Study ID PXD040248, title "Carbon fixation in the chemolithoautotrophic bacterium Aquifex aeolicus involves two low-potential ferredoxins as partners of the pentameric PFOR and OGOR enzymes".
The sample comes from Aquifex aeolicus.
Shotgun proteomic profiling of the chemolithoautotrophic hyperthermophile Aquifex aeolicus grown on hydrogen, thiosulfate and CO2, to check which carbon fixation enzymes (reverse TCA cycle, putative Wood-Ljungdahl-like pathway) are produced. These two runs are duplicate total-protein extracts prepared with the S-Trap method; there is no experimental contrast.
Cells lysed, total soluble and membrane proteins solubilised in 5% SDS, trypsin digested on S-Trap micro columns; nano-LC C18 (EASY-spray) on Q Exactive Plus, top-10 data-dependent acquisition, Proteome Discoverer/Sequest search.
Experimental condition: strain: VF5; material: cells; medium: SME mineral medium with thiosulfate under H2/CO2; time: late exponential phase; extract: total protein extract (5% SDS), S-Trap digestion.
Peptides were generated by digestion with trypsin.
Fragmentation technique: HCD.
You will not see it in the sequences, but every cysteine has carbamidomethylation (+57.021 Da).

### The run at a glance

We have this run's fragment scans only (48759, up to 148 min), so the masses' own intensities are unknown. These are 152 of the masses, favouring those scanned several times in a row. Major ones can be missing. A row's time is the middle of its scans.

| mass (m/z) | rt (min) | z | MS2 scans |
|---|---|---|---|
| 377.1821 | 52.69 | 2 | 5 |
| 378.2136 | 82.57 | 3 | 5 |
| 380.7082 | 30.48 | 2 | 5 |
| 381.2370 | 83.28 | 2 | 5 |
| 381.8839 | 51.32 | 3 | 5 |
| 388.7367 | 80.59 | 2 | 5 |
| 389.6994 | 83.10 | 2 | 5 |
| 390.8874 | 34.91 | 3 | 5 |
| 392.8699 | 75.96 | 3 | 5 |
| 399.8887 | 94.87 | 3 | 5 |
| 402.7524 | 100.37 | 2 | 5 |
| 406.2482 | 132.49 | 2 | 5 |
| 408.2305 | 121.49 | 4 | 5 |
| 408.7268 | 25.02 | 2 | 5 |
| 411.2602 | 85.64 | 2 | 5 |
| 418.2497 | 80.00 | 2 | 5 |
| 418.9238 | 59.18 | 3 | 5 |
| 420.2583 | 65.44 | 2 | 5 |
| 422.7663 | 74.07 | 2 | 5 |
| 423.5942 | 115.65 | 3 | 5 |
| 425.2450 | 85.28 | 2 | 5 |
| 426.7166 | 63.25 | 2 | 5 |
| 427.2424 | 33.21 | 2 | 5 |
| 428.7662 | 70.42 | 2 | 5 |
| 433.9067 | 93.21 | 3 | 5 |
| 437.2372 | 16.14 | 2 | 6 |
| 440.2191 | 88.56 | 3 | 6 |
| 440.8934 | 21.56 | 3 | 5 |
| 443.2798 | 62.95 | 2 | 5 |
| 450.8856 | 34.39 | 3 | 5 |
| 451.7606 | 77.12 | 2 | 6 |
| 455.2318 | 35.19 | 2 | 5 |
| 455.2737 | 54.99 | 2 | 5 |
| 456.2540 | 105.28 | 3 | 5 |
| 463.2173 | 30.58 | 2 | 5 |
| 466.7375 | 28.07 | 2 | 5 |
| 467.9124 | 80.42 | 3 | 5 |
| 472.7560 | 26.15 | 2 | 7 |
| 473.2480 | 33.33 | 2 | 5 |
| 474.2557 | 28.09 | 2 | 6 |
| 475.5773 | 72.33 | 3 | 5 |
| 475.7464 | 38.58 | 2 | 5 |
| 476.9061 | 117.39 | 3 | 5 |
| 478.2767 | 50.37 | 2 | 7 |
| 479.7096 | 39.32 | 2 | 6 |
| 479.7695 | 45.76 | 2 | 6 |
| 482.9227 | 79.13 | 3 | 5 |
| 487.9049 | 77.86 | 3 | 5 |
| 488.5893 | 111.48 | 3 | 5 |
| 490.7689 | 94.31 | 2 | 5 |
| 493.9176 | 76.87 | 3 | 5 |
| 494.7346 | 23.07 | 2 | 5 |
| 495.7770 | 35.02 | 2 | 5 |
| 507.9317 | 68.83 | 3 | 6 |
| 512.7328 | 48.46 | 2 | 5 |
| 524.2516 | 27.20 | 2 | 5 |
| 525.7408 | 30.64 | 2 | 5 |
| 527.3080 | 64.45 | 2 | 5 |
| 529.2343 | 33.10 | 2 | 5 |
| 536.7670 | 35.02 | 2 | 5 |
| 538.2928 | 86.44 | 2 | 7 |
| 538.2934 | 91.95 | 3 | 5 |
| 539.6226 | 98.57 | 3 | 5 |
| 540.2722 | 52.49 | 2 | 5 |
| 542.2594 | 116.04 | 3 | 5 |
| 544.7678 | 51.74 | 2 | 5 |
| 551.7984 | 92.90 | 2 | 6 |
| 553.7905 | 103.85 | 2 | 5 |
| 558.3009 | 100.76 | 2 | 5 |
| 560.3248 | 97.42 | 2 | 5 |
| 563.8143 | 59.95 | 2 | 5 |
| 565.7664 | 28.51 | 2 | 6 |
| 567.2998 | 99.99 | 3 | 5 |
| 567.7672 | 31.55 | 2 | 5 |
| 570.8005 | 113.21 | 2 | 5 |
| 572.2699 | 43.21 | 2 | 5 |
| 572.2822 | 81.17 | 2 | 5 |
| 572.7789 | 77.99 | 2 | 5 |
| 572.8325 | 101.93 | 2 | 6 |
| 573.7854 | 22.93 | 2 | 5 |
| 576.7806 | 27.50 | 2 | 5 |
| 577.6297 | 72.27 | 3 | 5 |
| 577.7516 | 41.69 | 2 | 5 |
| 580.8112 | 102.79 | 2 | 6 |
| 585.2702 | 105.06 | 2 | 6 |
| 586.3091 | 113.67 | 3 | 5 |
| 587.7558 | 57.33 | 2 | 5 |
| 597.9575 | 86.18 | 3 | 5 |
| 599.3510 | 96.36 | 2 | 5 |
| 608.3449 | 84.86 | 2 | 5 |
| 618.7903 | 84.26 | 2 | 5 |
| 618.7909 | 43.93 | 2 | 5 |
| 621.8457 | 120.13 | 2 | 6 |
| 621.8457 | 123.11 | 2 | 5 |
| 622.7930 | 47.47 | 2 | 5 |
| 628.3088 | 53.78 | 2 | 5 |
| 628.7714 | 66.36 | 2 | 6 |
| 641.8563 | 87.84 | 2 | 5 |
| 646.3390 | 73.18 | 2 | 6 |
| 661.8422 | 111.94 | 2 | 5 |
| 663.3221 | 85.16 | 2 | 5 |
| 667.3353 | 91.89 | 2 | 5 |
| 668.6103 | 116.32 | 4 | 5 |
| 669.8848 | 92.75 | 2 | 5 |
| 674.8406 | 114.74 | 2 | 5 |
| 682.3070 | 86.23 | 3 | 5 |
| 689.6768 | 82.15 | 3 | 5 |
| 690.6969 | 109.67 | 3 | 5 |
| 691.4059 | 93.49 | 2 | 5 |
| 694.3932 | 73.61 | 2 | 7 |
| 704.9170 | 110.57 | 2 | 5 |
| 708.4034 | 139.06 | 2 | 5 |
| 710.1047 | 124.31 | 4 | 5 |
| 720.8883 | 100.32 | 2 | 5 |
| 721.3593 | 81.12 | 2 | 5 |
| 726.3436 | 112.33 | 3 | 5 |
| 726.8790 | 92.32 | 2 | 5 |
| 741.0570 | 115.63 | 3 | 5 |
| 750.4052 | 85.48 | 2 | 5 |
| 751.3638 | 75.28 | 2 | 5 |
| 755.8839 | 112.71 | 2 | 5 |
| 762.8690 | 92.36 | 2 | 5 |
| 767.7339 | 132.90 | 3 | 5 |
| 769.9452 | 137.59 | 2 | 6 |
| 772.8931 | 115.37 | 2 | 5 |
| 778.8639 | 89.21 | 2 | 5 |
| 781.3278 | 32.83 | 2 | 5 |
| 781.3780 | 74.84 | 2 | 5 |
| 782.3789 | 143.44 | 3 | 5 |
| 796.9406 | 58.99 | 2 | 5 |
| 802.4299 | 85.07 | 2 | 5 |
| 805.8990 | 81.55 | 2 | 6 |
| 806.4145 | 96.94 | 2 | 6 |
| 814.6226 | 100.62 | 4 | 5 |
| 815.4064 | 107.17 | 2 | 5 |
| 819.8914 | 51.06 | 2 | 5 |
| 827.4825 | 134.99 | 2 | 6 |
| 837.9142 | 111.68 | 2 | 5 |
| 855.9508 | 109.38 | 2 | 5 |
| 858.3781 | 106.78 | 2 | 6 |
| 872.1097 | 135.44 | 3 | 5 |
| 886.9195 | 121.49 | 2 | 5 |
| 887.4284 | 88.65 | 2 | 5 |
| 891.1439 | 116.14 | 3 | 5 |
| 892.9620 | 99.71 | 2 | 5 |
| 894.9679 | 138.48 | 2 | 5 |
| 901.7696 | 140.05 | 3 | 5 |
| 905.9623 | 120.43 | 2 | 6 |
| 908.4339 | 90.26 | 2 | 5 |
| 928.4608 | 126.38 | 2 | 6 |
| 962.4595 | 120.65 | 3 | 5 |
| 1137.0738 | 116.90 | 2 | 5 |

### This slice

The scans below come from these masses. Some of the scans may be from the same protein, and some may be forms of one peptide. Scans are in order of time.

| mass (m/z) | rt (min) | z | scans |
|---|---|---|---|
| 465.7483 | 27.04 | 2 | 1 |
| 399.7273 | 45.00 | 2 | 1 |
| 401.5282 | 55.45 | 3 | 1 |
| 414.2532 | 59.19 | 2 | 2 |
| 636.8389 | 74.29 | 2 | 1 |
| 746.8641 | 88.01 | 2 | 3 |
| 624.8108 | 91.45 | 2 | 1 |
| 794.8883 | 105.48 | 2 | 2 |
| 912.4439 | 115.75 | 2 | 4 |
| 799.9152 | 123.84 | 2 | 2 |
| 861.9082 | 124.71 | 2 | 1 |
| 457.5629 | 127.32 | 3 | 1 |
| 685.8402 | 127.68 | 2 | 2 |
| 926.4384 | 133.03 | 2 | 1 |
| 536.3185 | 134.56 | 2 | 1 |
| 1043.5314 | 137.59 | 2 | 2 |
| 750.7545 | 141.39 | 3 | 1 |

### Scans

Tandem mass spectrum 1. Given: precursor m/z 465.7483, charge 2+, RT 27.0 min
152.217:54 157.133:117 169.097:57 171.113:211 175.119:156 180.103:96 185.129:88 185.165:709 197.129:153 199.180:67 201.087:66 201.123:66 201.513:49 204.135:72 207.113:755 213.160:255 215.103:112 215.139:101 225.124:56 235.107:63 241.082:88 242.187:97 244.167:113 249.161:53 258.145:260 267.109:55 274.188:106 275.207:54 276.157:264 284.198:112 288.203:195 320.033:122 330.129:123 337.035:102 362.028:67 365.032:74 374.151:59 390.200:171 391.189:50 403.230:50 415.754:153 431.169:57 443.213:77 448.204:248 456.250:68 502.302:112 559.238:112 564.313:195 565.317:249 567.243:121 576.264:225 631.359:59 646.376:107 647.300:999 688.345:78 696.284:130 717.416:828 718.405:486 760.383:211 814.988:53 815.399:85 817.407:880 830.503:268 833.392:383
Best candidate: GIIIDEDR
Match confidence: 80%
Source protein: Uncharacterized protein aq_1295 (aq_1295, O67324), if the peptide is right
Marked peaks:
- b2, 171.113
- y1, 175.119
- b3, 284.198
- y5, 647.300
- y6, 760.383

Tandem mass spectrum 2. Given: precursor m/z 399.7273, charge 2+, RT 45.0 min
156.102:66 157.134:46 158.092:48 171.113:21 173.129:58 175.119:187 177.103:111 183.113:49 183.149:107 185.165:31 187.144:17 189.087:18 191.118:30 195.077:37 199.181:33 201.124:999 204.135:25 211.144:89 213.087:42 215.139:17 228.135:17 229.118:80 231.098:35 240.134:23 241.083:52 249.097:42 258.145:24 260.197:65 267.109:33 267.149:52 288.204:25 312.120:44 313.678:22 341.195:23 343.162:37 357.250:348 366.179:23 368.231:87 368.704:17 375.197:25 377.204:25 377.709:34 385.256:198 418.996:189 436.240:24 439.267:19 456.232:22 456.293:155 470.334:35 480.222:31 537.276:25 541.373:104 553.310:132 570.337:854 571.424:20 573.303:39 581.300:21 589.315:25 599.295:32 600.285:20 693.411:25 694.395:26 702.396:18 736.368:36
Best candidate: DINAPLR
Match confidence: 99%
Source protein: FMN-binding domain-containing protein (aq_1263, O67302)
Marked peaks:
- y1-NH3, 158.092
- y1, 175.119
- internal PL-CO, 183.149
- a2, 201.124
- internal PL, 211.144
- internal IN, 228.135
- b2, 229.118
- y2, 288.204
- b3, 343.162
- y3-NH3, 368.231
- y3, 385.256
- y4-NH3, 439.267
- y4, 456.293
- y5-NH3, 553.310
- y5, 570.337

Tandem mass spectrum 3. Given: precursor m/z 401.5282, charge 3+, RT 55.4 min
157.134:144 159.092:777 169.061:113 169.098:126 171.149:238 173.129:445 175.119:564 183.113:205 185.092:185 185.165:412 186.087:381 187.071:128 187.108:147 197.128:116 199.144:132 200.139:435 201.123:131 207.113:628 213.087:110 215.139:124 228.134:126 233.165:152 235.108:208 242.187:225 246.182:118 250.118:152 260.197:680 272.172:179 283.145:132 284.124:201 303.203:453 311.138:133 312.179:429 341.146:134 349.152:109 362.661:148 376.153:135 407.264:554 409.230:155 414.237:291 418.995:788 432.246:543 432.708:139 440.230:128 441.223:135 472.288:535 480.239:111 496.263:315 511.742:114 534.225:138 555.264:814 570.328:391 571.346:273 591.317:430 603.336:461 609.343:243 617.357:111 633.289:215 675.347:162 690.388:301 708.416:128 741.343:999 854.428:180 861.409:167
Best candidate: YANLWNEHR
Match confidence: 99%
Source protein: Pyridoxine 5'-phosphate synthase (pdxJ, O67417)
Marked peaks:
- immonium W, 159.092
- y1, 175.119
- a2, 207.113
- b2, 235.108
- y2, 312.179
- b3, 349.152
- y5-NH3²⁺, 362.661
- y3, 441.223
- y8-NH3²⁺, 511.742
- y4, 555.264
- y5, 741.343
- y6, 854.428

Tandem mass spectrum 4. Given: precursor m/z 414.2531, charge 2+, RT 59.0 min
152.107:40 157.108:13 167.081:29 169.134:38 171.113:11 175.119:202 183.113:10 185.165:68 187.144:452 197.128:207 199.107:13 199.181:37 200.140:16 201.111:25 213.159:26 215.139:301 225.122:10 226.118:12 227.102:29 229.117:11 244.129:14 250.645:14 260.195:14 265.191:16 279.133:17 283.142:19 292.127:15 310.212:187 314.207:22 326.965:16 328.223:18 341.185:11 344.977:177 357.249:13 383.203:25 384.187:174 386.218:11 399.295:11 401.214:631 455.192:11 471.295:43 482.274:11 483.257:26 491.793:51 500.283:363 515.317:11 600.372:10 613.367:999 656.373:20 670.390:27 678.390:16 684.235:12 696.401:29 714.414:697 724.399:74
Best candidate: ITLVPER
Match confidence: 99%
Source protein: Pyridoxine 5'-phosphate synthase (pdxJ, O67417)
Marked peaks:
- y1-H2O, 157.108
- y1, 175.119
- internal LV-CO, 185.165
- a2, 187.144
- b2-H2O, 197.128
- internal PE-CO, 199.107
- internal LV, 213.159
- b2, 215.139
- internal PE, 227.102
- y4²⁺, 250.645
- b3-H2O, 310.212
- internal TLV, 314.207
- b3, 328.223
- y3-H2O, 383.203
- y3-NH3, 384.187
- y3, 401.214
- y4-H2O, 482.274
- y4-NH3, 483.257
- y4, 500.283
- y5, 613.367
- y6-H2O, 696.401
- y6, 714.414

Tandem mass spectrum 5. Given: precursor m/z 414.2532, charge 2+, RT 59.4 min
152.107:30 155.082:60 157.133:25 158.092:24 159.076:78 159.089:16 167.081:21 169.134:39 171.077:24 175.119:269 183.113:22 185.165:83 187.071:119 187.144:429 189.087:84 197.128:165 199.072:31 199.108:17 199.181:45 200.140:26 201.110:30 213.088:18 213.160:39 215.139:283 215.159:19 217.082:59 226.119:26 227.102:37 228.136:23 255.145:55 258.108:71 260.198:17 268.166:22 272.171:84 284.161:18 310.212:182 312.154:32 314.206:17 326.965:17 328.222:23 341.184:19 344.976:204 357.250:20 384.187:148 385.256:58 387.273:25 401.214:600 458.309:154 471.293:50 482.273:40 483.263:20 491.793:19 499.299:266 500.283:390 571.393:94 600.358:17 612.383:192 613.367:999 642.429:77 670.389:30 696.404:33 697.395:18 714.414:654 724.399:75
The same precursor as scan 4 and at about the same time. Shared peaks include that scan's b2, b3, y1, y3, y4, y5 and y6.
Best candidate: ITLVPER
Match confidence: 99%
Source protein: Pyridoxine 5'-phosphate synthase (pdxJ, O67417)
Marked peaks:
- y1-NH3, 158.092
- y1, 175.119
- internal LV-CO, 185.165
- a2, 187.144
- b2-H2O, 197.128
- internal PE-CO, 199.108
- internal LV, 213.160
- b2, 215.139
- internal PE, 227.102
- b3-H2O, 310.212
- internal TLV, 314.206
- b3, 328.222
- y3-NH3, 384.187
- y3, 401.214
- y4-H2O, 482.273
- y4, 500.283
- y5, 613.367
- y6-H2O, 696.404
- y6-NH3, 697.395
- y6, 714.414

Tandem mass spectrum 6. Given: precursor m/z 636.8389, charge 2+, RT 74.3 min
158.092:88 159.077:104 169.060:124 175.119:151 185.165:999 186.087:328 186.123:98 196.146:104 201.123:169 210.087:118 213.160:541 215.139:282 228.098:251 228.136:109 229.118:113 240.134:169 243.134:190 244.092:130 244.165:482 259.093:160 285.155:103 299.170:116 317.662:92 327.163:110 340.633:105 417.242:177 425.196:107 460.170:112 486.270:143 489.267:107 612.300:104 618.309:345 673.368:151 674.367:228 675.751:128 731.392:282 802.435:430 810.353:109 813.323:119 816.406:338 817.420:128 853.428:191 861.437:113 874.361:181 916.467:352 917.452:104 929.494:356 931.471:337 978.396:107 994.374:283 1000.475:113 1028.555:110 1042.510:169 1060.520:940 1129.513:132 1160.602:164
Best candidate: IVEEALEEGGVK
Match confidence: 99%
Source protein: DNA 5'-3' helicase (dinG, O66684)
Marked peaks:
- a2, 185.165
- b2, 213.160
- internal EGG, 244.092
- y5, 489.267
- y6, 618.309
- y7, 731.392
- y8, 802.435
- y9, 931.471
- y10-H2O, 1042.510
- y10, 1060.520

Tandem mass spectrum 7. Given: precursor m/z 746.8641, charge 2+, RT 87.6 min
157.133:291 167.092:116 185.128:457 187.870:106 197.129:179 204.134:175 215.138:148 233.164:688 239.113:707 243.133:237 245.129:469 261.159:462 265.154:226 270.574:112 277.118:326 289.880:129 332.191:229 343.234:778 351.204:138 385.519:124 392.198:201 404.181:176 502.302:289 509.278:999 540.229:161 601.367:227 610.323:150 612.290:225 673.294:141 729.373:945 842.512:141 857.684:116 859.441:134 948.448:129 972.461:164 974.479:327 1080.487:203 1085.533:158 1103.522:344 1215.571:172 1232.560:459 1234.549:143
Best candidate: LFEEDEEVGIQGK
Match confidence: 99%
Source protein: DNA 5'-3' helicase (dinG, O66684)
Marked peaks:
- y2, 204.134
- a2, 233.164
- b2, 261.159
- y3, 332.191
- y5, 502.302
- y6, 601.367
- y9, 974.479
- y10, 1103.522
- y11, 1232.560

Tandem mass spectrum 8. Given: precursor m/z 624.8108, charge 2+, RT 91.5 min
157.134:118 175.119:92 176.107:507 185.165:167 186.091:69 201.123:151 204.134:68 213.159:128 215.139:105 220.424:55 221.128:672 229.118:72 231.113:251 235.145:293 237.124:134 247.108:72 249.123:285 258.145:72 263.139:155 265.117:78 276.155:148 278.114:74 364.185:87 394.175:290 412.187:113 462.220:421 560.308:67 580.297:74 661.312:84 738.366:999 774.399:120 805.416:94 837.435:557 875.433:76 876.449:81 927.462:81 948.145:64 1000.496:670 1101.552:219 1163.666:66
Best candidate: FTYVIYGEEK
Match confidence: 99%
Source protein: 4-hydroxythreonine-4-phosphate dehydrogenase (pdxA, O67019)
Marked peaks:
- internal VI-CO, 185.165
- internal VI, 213.159
- a2, 221.128
- b2-H2O, 231.113
- internal YV-CO, 235.145
- internal TY-CO, 237.124
- internal TY-H2O, 247.108
- b2, 249.123
- y2-H2O, 258.145
- internal YV, 263.139
- internal TY, 265.117
- y2, 276.155
- internal TYV, 364.185
- b3-H2O, 394.175
- b3, 412.187
- y4, 462.220
- y6, 738.366
- y7, 837.435
- y8, 1000.496
- y9, 1101.552

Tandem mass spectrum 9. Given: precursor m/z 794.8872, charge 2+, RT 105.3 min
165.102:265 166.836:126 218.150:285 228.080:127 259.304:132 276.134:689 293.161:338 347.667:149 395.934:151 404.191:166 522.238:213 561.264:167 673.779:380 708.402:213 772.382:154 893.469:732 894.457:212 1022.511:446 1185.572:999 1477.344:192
Best candidate: AGFQYEGQTEFLAK
Match confidence: 90%
Source protein: 4-hydroxythreonine-4-phosphate dehydrogenase (pdxA, O67019)
Marked peaks:
- y2, 218.150
- b3, 276.134
- b4, 404.191
- y8, 893.469
- y9, 1022.511
- y10, 1185.572

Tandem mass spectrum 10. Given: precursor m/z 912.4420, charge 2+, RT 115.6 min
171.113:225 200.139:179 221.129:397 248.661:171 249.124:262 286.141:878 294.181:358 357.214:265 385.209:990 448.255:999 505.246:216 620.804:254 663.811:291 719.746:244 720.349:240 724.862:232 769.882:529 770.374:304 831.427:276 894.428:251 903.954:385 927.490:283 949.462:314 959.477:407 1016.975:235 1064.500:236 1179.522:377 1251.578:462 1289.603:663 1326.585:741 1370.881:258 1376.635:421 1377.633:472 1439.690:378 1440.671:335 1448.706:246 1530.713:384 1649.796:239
Best candidate: GIDVIFDDREESPGFK
Match confidence: 99%
Source protein: Proline--tRNA ligase (proS, O66690)
Marked peaks:
- b2, 171.113
- b3, 286.141
- y2, 294.181
- a4, 357.214
- b4, 385.209
- y4, 448.255
- y11²⁺, 663.811
- y12²⁺, 720.349
- y13²⁺, 769.882
- y8, 949.462
- y9, 1064.500
- y10, 1179.522
- b11, 1289.603
- y11, 1326.585
- b12, 1376.635
- b12 M+1, 1377.633
- y12, 1439.690
- b14, 1530.713

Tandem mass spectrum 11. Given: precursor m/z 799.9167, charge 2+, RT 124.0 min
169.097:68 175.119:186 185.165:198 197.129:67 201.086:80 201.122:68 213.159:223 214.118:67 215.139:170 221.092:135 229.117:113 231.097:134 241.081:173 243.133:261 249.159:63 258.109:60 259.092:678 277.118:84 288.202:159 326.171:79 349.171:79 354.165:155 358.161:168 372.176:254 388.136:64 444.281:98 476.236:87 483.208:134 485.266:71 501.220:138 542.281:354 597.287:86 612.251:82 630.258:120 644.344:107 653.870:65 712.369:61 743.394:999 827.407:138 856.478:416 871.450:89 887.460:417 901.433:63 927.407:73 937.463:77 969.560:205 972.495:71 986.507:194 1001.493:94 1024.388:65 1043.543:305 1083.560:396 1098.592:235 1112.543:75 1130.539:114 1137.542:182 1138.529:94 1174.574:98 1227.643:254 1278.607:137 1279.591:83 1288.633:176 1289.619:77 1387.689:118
Best candidate: EEIEEIIPAVEEAK
Match confidence: 90%
Source protein: 4-hydroxythreonine-4-phosphate dehydrogenase (pdxA, O67019)
Marked peaks:
- y2-NH3, 201.122
- a2, 231.097
- b2-H2O, 241.081
- b2, 259.092
- b3-H2O, 354.165
- internal VEE, 358.161
- b3, 372.176
- y4, 476.236
- b4-H2O, 483.208
- b4, 501.220
- internal PAVEEA, 597.287
- b5-H2O, 612.251
- b5, 630.258
- y7, 743.394
- y8, 856.478
- y9, 969.560
- y10, 1098.592
- y11, 1227.643

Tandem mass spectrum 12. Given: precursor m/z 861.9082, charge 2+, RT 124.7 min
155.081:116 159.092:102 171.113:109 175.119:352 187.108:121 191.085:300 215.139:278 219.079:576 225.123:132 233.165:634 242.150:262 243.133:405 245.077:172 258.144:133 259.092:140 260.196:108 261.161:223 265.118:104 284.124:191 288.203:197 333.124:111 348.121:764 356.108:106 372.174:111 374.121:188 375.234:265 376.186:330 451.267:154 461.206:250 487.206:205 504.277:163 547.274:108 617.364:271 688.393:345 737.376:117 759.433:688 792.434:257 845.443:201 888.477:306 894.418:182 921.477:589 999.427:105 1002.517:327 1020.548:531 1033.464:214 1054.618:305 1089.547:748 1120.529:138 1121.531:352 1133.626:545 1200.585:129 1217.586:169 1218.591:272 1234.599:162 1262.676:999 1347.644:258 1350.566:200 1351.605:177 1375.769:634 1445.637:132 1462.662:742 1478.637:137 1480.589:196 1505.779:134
Best candidate: LFDEESNEAALESLR
Match confidence: 90%
Source protein: DNA 5'-3' helicase (dinG, O66684)
Marked peaks:
- y1, 175.119
- a2, 233.165
- b2, 261.161
- y2, 288.203
- internal DEE-H2O, 356.108
- internal DEE, 374.121
- y3, 375.234
- b3, 376.186
- y4, 504.277
- y5, 617.364
- y6, 688.393
- y7, 759.433
- y8, 888.477
- y9, 1002.517
- y10, 1089.547
- y11-H2O, 1200.585
- y11, 1218.591
- y12, 1347.644
- y13-NH3, 1445.637
- y13, 1462.662

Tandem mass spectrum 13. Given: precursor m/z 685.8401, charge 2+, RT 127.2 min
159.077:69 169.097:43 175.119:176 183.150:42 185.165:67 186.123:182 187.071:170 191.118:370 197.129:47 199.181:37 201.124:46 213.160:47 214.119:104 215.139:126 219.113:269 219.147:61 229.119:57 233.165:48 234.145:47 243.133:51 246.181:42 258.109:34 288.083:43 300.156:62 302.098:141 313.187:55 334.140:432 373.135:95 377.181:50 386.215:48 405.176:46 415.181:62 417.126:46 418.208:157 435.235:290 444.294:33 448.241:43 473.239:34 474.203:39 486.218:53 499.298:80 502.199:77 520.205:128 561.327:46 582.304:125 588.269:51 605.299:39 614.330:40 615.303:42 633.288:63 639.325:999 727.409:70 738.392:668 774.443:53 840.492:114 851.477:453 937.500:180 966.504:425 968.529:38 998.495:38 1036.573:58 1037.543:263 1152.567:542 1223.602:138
Best candidate: FADADLVGFPYR
Match confidence: 99%
Source protein: Proline--tRNA ligase (proS, O66690)
Marked peaks:
- y1, 175.119
- internal LV-CO, 185.165
- a2, 191.118
- internal DL-CO, 201.124
- internal LV, 213.160
- b2, 219.113
- internal DL, 229.119
- internal ADA, 258.109
- internal ADL, 300.156
- internal DAD, 302.098
- b3, 334.140
- internal ADAD, 373.135
- a4, 377.181
- b4, 405.176
- internal DADL, 415.181
- y3-NH3, 418.208
- y3, 435.235
- b5, 520.205
- y4, 582.304
- b6, 633.288
- y5, 639.325
- y6, 738.392
- y7, 851.477
- y8, 966.504
- y9, 1037.543
- y10, 1152.567
- y11, 1223.602
Further peaks fit a co-eluting peptide: GEFVYNVLSDVK (2+), giving b2 187.071, y2 246.181, y4 448.241, y5 561.327, y8 937.500, y9 1036.573

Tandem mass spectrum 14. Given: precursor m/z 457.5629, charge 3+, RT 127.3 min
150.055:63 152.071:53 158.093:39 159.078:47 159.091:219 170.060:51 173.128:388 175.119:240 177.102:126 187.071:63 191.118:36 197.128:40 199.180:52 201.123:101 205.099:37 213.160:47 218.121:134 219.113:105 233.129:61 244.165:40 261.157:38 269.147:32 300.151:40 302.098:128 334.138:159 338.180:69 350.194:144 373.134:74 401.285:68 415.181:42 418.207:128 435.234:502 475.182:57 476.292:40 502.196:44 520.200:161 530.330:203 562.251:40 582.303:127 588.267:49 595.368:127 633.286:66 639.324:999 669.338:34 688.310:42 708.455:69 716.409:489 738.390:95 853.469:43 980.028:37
Same neutral mass as scan 13, in a different charge state and at about the same time. The peaks in common include scan 13's b3, b5, b6, y1, y3, y4, y5 and y6.
Best candidate: FADADLVGFPYR
Match confidence: 99%
Source protein: Proline--tRNA ligase (proS, O66690)
Marked peaks:
- y1-NH3, 158.093
- y1, 175.119
- internal GF-CO, 177.102
- internal AD, 187.071
- a2, 191.118
- internal GF, 205.099
- internal LV, 213.160
- y3²⁺, 218.121
- b2, 219.113
- internal DAD, 302.098
- b3, 334.138
- y2, 338.180
- internal ADAD, 373.134
- internal DADL, 415.181
- y3-NH3, 418.207
- y3, 435.234
- b5-H2O, 502.196
- b5, 520.200
- y4, 582.303
- b6, 633.286
- y5, 639.324
- y6, 738.390

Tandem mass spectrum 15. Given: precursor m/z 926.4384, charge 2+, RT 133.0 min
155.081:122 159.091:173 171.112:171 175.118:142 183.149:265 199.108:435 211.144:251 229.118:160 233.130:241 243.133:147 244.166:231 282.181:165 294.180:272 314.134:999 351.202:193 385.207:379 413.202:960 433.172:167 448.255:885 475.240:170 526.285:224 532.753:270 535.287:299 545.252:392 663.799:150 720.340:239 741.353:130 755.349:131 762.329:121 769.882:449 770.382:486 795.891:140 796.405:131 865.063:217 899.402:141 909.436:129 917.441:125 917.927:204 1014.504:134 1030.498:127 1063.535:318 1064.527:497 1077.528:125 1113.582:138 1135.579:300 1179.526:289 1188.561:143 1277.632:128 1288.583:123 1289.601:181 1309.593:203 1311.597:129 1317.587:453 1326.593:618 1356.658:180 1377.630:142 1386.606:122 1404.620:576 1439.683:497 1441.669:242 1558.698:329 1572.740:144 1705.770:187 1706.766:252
Against scan 10, this peptide measures about 27.99 Da heavier. The peaks in common include scan 10's y2, y4, y10, y11, y11²⁺, y12, y12²⁺ and y13²⁺. Shifted by that mass: that scan's b2 to 199.108, b3 to 314.134, b4 to 413.202, b11 to 1317.587, b12 to 1404.620.
Best candidate: (fo)-GIDVIFDDREESPGFK
Match confidence: 80%
Source protein: Proline--tRNA ligase (proS, O66690), if the peptide is right
Marked peaks:
- internal PG, 155.081
- a2, 171.112
- b2, 199.108
- internal ID, 229.118
- y2, 294.180
- b3, 314.134
- y3, 351.202
- a4, 385.207
- b4, 413.202
- y4, 448.255
- y8²⁺, 475.240
- b5, 526.285
- y9²⁺, 532.753
- y5, 535.287
- y11²⁺, 663.799
- y12²⁺, 720.340
- y13²⁺, 769.882
- y13²⁺ M+1, 770.382
- precursor-H2O²⁺, 917.441
- precursor-NH3²⁺, 917.927
- y10, 1179.526
- b10, 1188.561
- a11, 1289.601
- b11, 1317.587
- y11, 1326.593
- b12-H2O, 1386.606
- b12, 1404.620
- y12, 1439.683
- b14, 1558.698
- b15, 1705.770
- b15 M+1, 1706.766

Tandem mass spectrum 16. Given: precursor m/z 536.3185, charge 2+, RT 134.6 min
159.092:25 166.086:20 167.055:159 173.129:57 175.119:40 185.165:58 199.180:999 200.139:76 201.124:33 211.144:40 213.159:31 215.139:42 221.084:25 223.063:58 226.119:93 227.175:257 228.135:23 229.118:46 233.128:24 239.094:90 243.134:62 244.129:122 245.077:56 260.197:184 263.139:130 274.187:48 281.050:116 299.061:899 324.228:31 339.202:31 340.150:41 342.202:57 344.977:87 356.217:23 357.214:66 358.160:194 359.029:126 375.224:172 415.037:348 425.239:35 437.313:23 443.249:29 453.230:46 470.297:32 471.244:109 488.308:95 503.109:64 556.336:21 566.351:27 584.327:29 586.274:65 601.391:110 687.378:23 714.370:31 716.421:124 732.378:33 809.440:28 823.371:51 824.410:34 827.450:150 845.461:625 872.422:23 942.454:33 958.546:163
Best candidate: LIEDLLDKI
Match confidence: 99%
Source protein: 4-hydroxythreonine-4-phosphate dehydrogenase (pdxA, O67019)
Marked peaks:
- a2, 199.180
- internal DL-CO, 201.124
- internal IE-CO, 215.139
- b2, 227.175
- internal DL, 229.118
- internal IE, 243.134
- internal DK, 244.129
- internal ED, 245.077
- y2, 260.197
- internal IED-H2O, 340.150
- internal DLL, 342.202
- b3, 356.217
- y3-H2O, 357.214
- internal IED, 358.160
- y3, 375.224
- a4, 443.249
- b4-H2O, 453.230
- y4-H2O, 470.297
- b4, 471.244
- y4, 488.308
- a5, 556.336
- b5, 584.327
- y5, 601.391
- y6, 716.421
- y7-H2O, 827.450
- y7, 845.461
- y8, 958.546

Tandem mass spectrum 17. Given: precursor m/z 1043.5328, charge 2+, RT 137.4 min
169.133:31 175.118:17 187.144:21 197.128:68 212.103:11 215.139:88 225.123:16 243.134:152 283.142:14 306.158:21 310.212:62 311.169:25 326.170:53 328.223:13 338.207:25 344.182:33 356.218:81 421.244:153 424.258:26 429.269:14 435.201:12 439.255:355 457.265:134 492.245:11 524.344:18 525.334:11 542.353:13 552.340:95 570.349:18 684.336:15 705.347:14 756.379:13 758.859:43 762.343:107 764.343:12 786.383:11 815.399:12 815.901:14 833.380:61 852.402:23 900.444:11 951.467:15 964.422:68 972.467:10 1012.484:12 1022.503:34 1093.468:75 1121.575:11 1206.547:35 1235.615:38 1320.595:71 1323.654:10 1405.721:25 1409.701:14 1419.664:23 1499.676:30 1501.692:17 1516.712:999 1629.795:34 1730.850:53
Best candidate: ELITIPVNLEMAPTEEMR
Match confidence: 99%
Source protein: Pyridoxine 5'-phosphate synthase (pdxJ, O67417)
Marked peaks:
- internal PV-CO, 169.133
- y1, 175.118
- internal PV, 197.128
- a2, 215.139
- b2-H2O, 225.123
- b2, 243.134
- y2, 306.158
- internal IPV, 310.212
- internal PVN, 311.169
- a3, 328.223
- b3-H2O, 338.207
- b3, 356.218
- internal IPVN, 424.258
- a4, 429.269
- y3, 435.201
- b4-H2O, 439.255
- b4, 457.265
- a5, 542.353
- b5-H2O, 552.340
- b5, 570.349
- internal PVNLEM, 684.336
- y13²⁺, 758.859
- y6, 762.343
- y14²⁺, 815.399
- y14²⁺ M+1, 815.901
- y7, 833.380
- y8, 964.422
- y9, 1093.468
- y10, 1206.547
- y11, 1320.595
- y12, 1419.664
- y13-NH3, 1499.676
- y13, 1516.712
- y14, 1629.795
- y15, 1730.850

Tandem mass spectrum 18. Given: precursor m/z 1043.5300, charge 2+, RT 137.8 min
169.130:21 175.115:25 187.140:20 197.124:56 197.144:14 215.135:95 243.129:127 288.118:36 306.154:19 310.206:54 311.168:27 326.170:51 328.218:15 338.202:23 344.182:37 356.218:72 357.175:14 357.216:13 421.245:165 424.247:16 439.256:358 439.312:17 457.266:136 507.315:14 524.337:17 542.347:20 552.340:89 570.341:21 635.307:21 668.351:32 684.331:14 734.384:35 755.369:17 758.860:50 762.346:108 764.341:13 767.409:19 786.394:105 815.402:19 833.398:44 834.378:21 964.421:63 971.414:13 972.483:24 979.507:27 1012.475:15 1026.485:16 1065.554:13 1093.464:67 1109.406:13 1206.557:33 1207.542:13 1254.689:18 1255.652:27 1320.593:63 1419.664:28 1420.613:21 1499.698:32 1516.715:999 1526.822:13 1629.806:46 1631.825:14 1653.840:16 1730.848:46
Same precursor as scan 17 and at about the same time. The peaks in common include scan 17's y10, y11, y12, y13, y13²⁺, y14, y14²⁺ and y15.
Best candidate: ELITIPVNLEMAPTEEMR
Match confidence: 99%
Source protein: Pyridoxine 5'-phosphate synthase (pdxJ, O67417)
Marked peaks:
- b3, 356.218
- internal NLE, 357.175
- b4-H2O, 439.256
- b4, 457.266
- b5-H2O, 552.340
- y13²⁺, 758.860
- y6, 762.346
- y14²⁺, 815.402
- y8, 964.421
- y9, 1093.464
- y10, 1206.557
- y11, 1320.593
- y12, 1419.664
- y13-NH3, 1499.698
- y13, 1516.715
- y14, 1629.806
- y15, 1730.848

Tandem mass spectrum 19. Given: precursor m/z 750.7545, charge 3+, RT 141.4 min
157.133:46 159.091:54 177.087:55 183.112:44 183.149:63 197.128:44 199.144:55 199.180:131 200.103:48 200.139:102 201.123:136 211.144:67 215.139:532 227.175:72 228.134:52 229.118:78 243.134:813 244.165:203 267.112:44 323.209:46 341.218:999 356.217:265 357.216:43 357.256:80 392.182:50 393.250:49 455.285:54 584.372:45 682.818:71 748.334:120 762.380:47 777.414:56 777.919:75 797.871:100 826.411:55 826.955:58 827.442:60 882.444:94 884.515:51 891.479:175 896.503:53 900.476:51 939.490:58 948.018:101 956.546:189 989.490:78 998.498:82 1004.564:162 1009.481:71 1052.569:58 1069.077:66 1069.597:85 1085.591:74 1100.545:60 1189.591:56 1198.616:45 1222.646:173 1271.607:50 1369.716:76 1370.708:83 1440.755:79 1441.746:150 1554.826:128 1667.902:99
Best candidate: IELIEVLAFHEPLEYLPPK
Match confidence: 99%
Source protein: FMN-binding domain-containing protein (aq_1263, O67302)
Marked peaks:
- internal PL-CO, 183.149
- internal LI-CO, 199.180
- internal EV-CO, 201.123
- internal PL, 211.144
- a2, 215.139
- internal LI, 227.175
- internal EV, 229.118
- b2, 243.134
- y2, 244.165
- y3-H2O, 323.209
- y3, 341.218
- b3, 356.217
- internal LIEV, 455.285
- y13²⁺, 777.414
- y13²⁺ M+1, 777.919
- y14²⁺, 826.955
- y15²⁺, 891.479
- y16²⁺, 948.018
- y8, 956.546
- y17²⁺, 1004.564
- b18²⁺, 1052.569
- y18²⁺, 1069.077
- y9, 1085.591
- y10, 1222.646
- y11, 1369.716
- y11 M+1, 1370.708
- y12, 1440.755

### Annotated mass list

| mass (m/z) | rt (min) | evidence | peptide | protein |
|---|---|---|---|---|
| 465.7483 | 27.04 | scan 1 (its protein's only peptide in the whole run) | GIIIDEDR (uncertain) | aq_1295, if the peptide is right (rests on one peptide) |
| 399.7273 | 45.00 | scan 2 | DINAPLR | FMN-binding domain-containing protein (O67302) |
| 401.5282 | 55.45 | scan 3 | YANLWNEHR | pdxJ |
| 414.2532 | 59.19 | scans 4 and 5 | ITLVPER | pdxJ |
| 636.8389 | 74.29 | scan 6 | IVEEALEEGGVK | dinG |
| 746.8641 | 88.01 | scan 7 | LFEEDEEVGIQGK | dinG |
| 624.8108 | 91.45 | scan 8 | FTYVIYGEEK | pdxA |
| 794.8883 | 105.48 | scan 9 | AGFQYEGQTEFLAK | pdxA |
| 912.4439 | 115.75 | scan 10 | GIDVIFDDREESPGFK | proS |
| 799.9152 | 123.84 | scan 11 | EEIEEIIPAVEEAK | pdxA |
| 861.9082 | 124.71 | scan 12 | LFDEESNEAALESLR | dinG |
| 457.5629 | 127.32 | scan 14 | FADADLVGFPYR | proS |
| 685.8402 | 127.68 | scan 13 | FADADLVGFPYR | proS |
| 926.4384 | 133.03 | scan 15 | (fo)-GIDVIFDDREESPGFK (uncertain) | proS, if the peptide is right |
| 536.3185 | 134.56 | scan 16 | LIEDLLDKI | pdxA |
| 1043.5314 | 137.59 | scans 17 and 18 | ELITIPVNLEMAPTEEMR | pdxJ |
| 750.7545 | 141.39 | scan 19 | IELIEVLAFHEPLEYLPPK | FMN-binding domain-containing protein (O67302) |

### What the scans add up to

- Scans 2 and 19: 2 peptides of FMN-binding domain-containing protein (aq_1263, O67302). These scans cover residues 113-131 and 141-147 of its 184 residues.
- Scans 3, 4, 5, 17 and 18: 3 peptides of Pyridoxine 5'-phosphate synthase (pdxJ, O67417). These scans cover residues 60-77, 88-94 and 156-164 of its 242 residues.
- Scans 6, 7 and 12: 3 peptides of DNA 5'-3' helicase (dinG, O66684). These scans cover residues 27-38, 261-275 and 497-509 of its 642 residues.
- Scans 8, 9, 11 and 16: 4 peptides of 4-hydroxythreonine-4-phosphate dehydrogenase (pdxA, O67019). These scans cover residues 31-40, 124-137, 215-228 and 312-320 of its 320 residues.
- Scans 10, 13 and 14: 2 peptides of Proline--tRNA ligase (proS, O66690). These scans cover residues 500-527 of its 570 residues. Scan 15 may belong here too.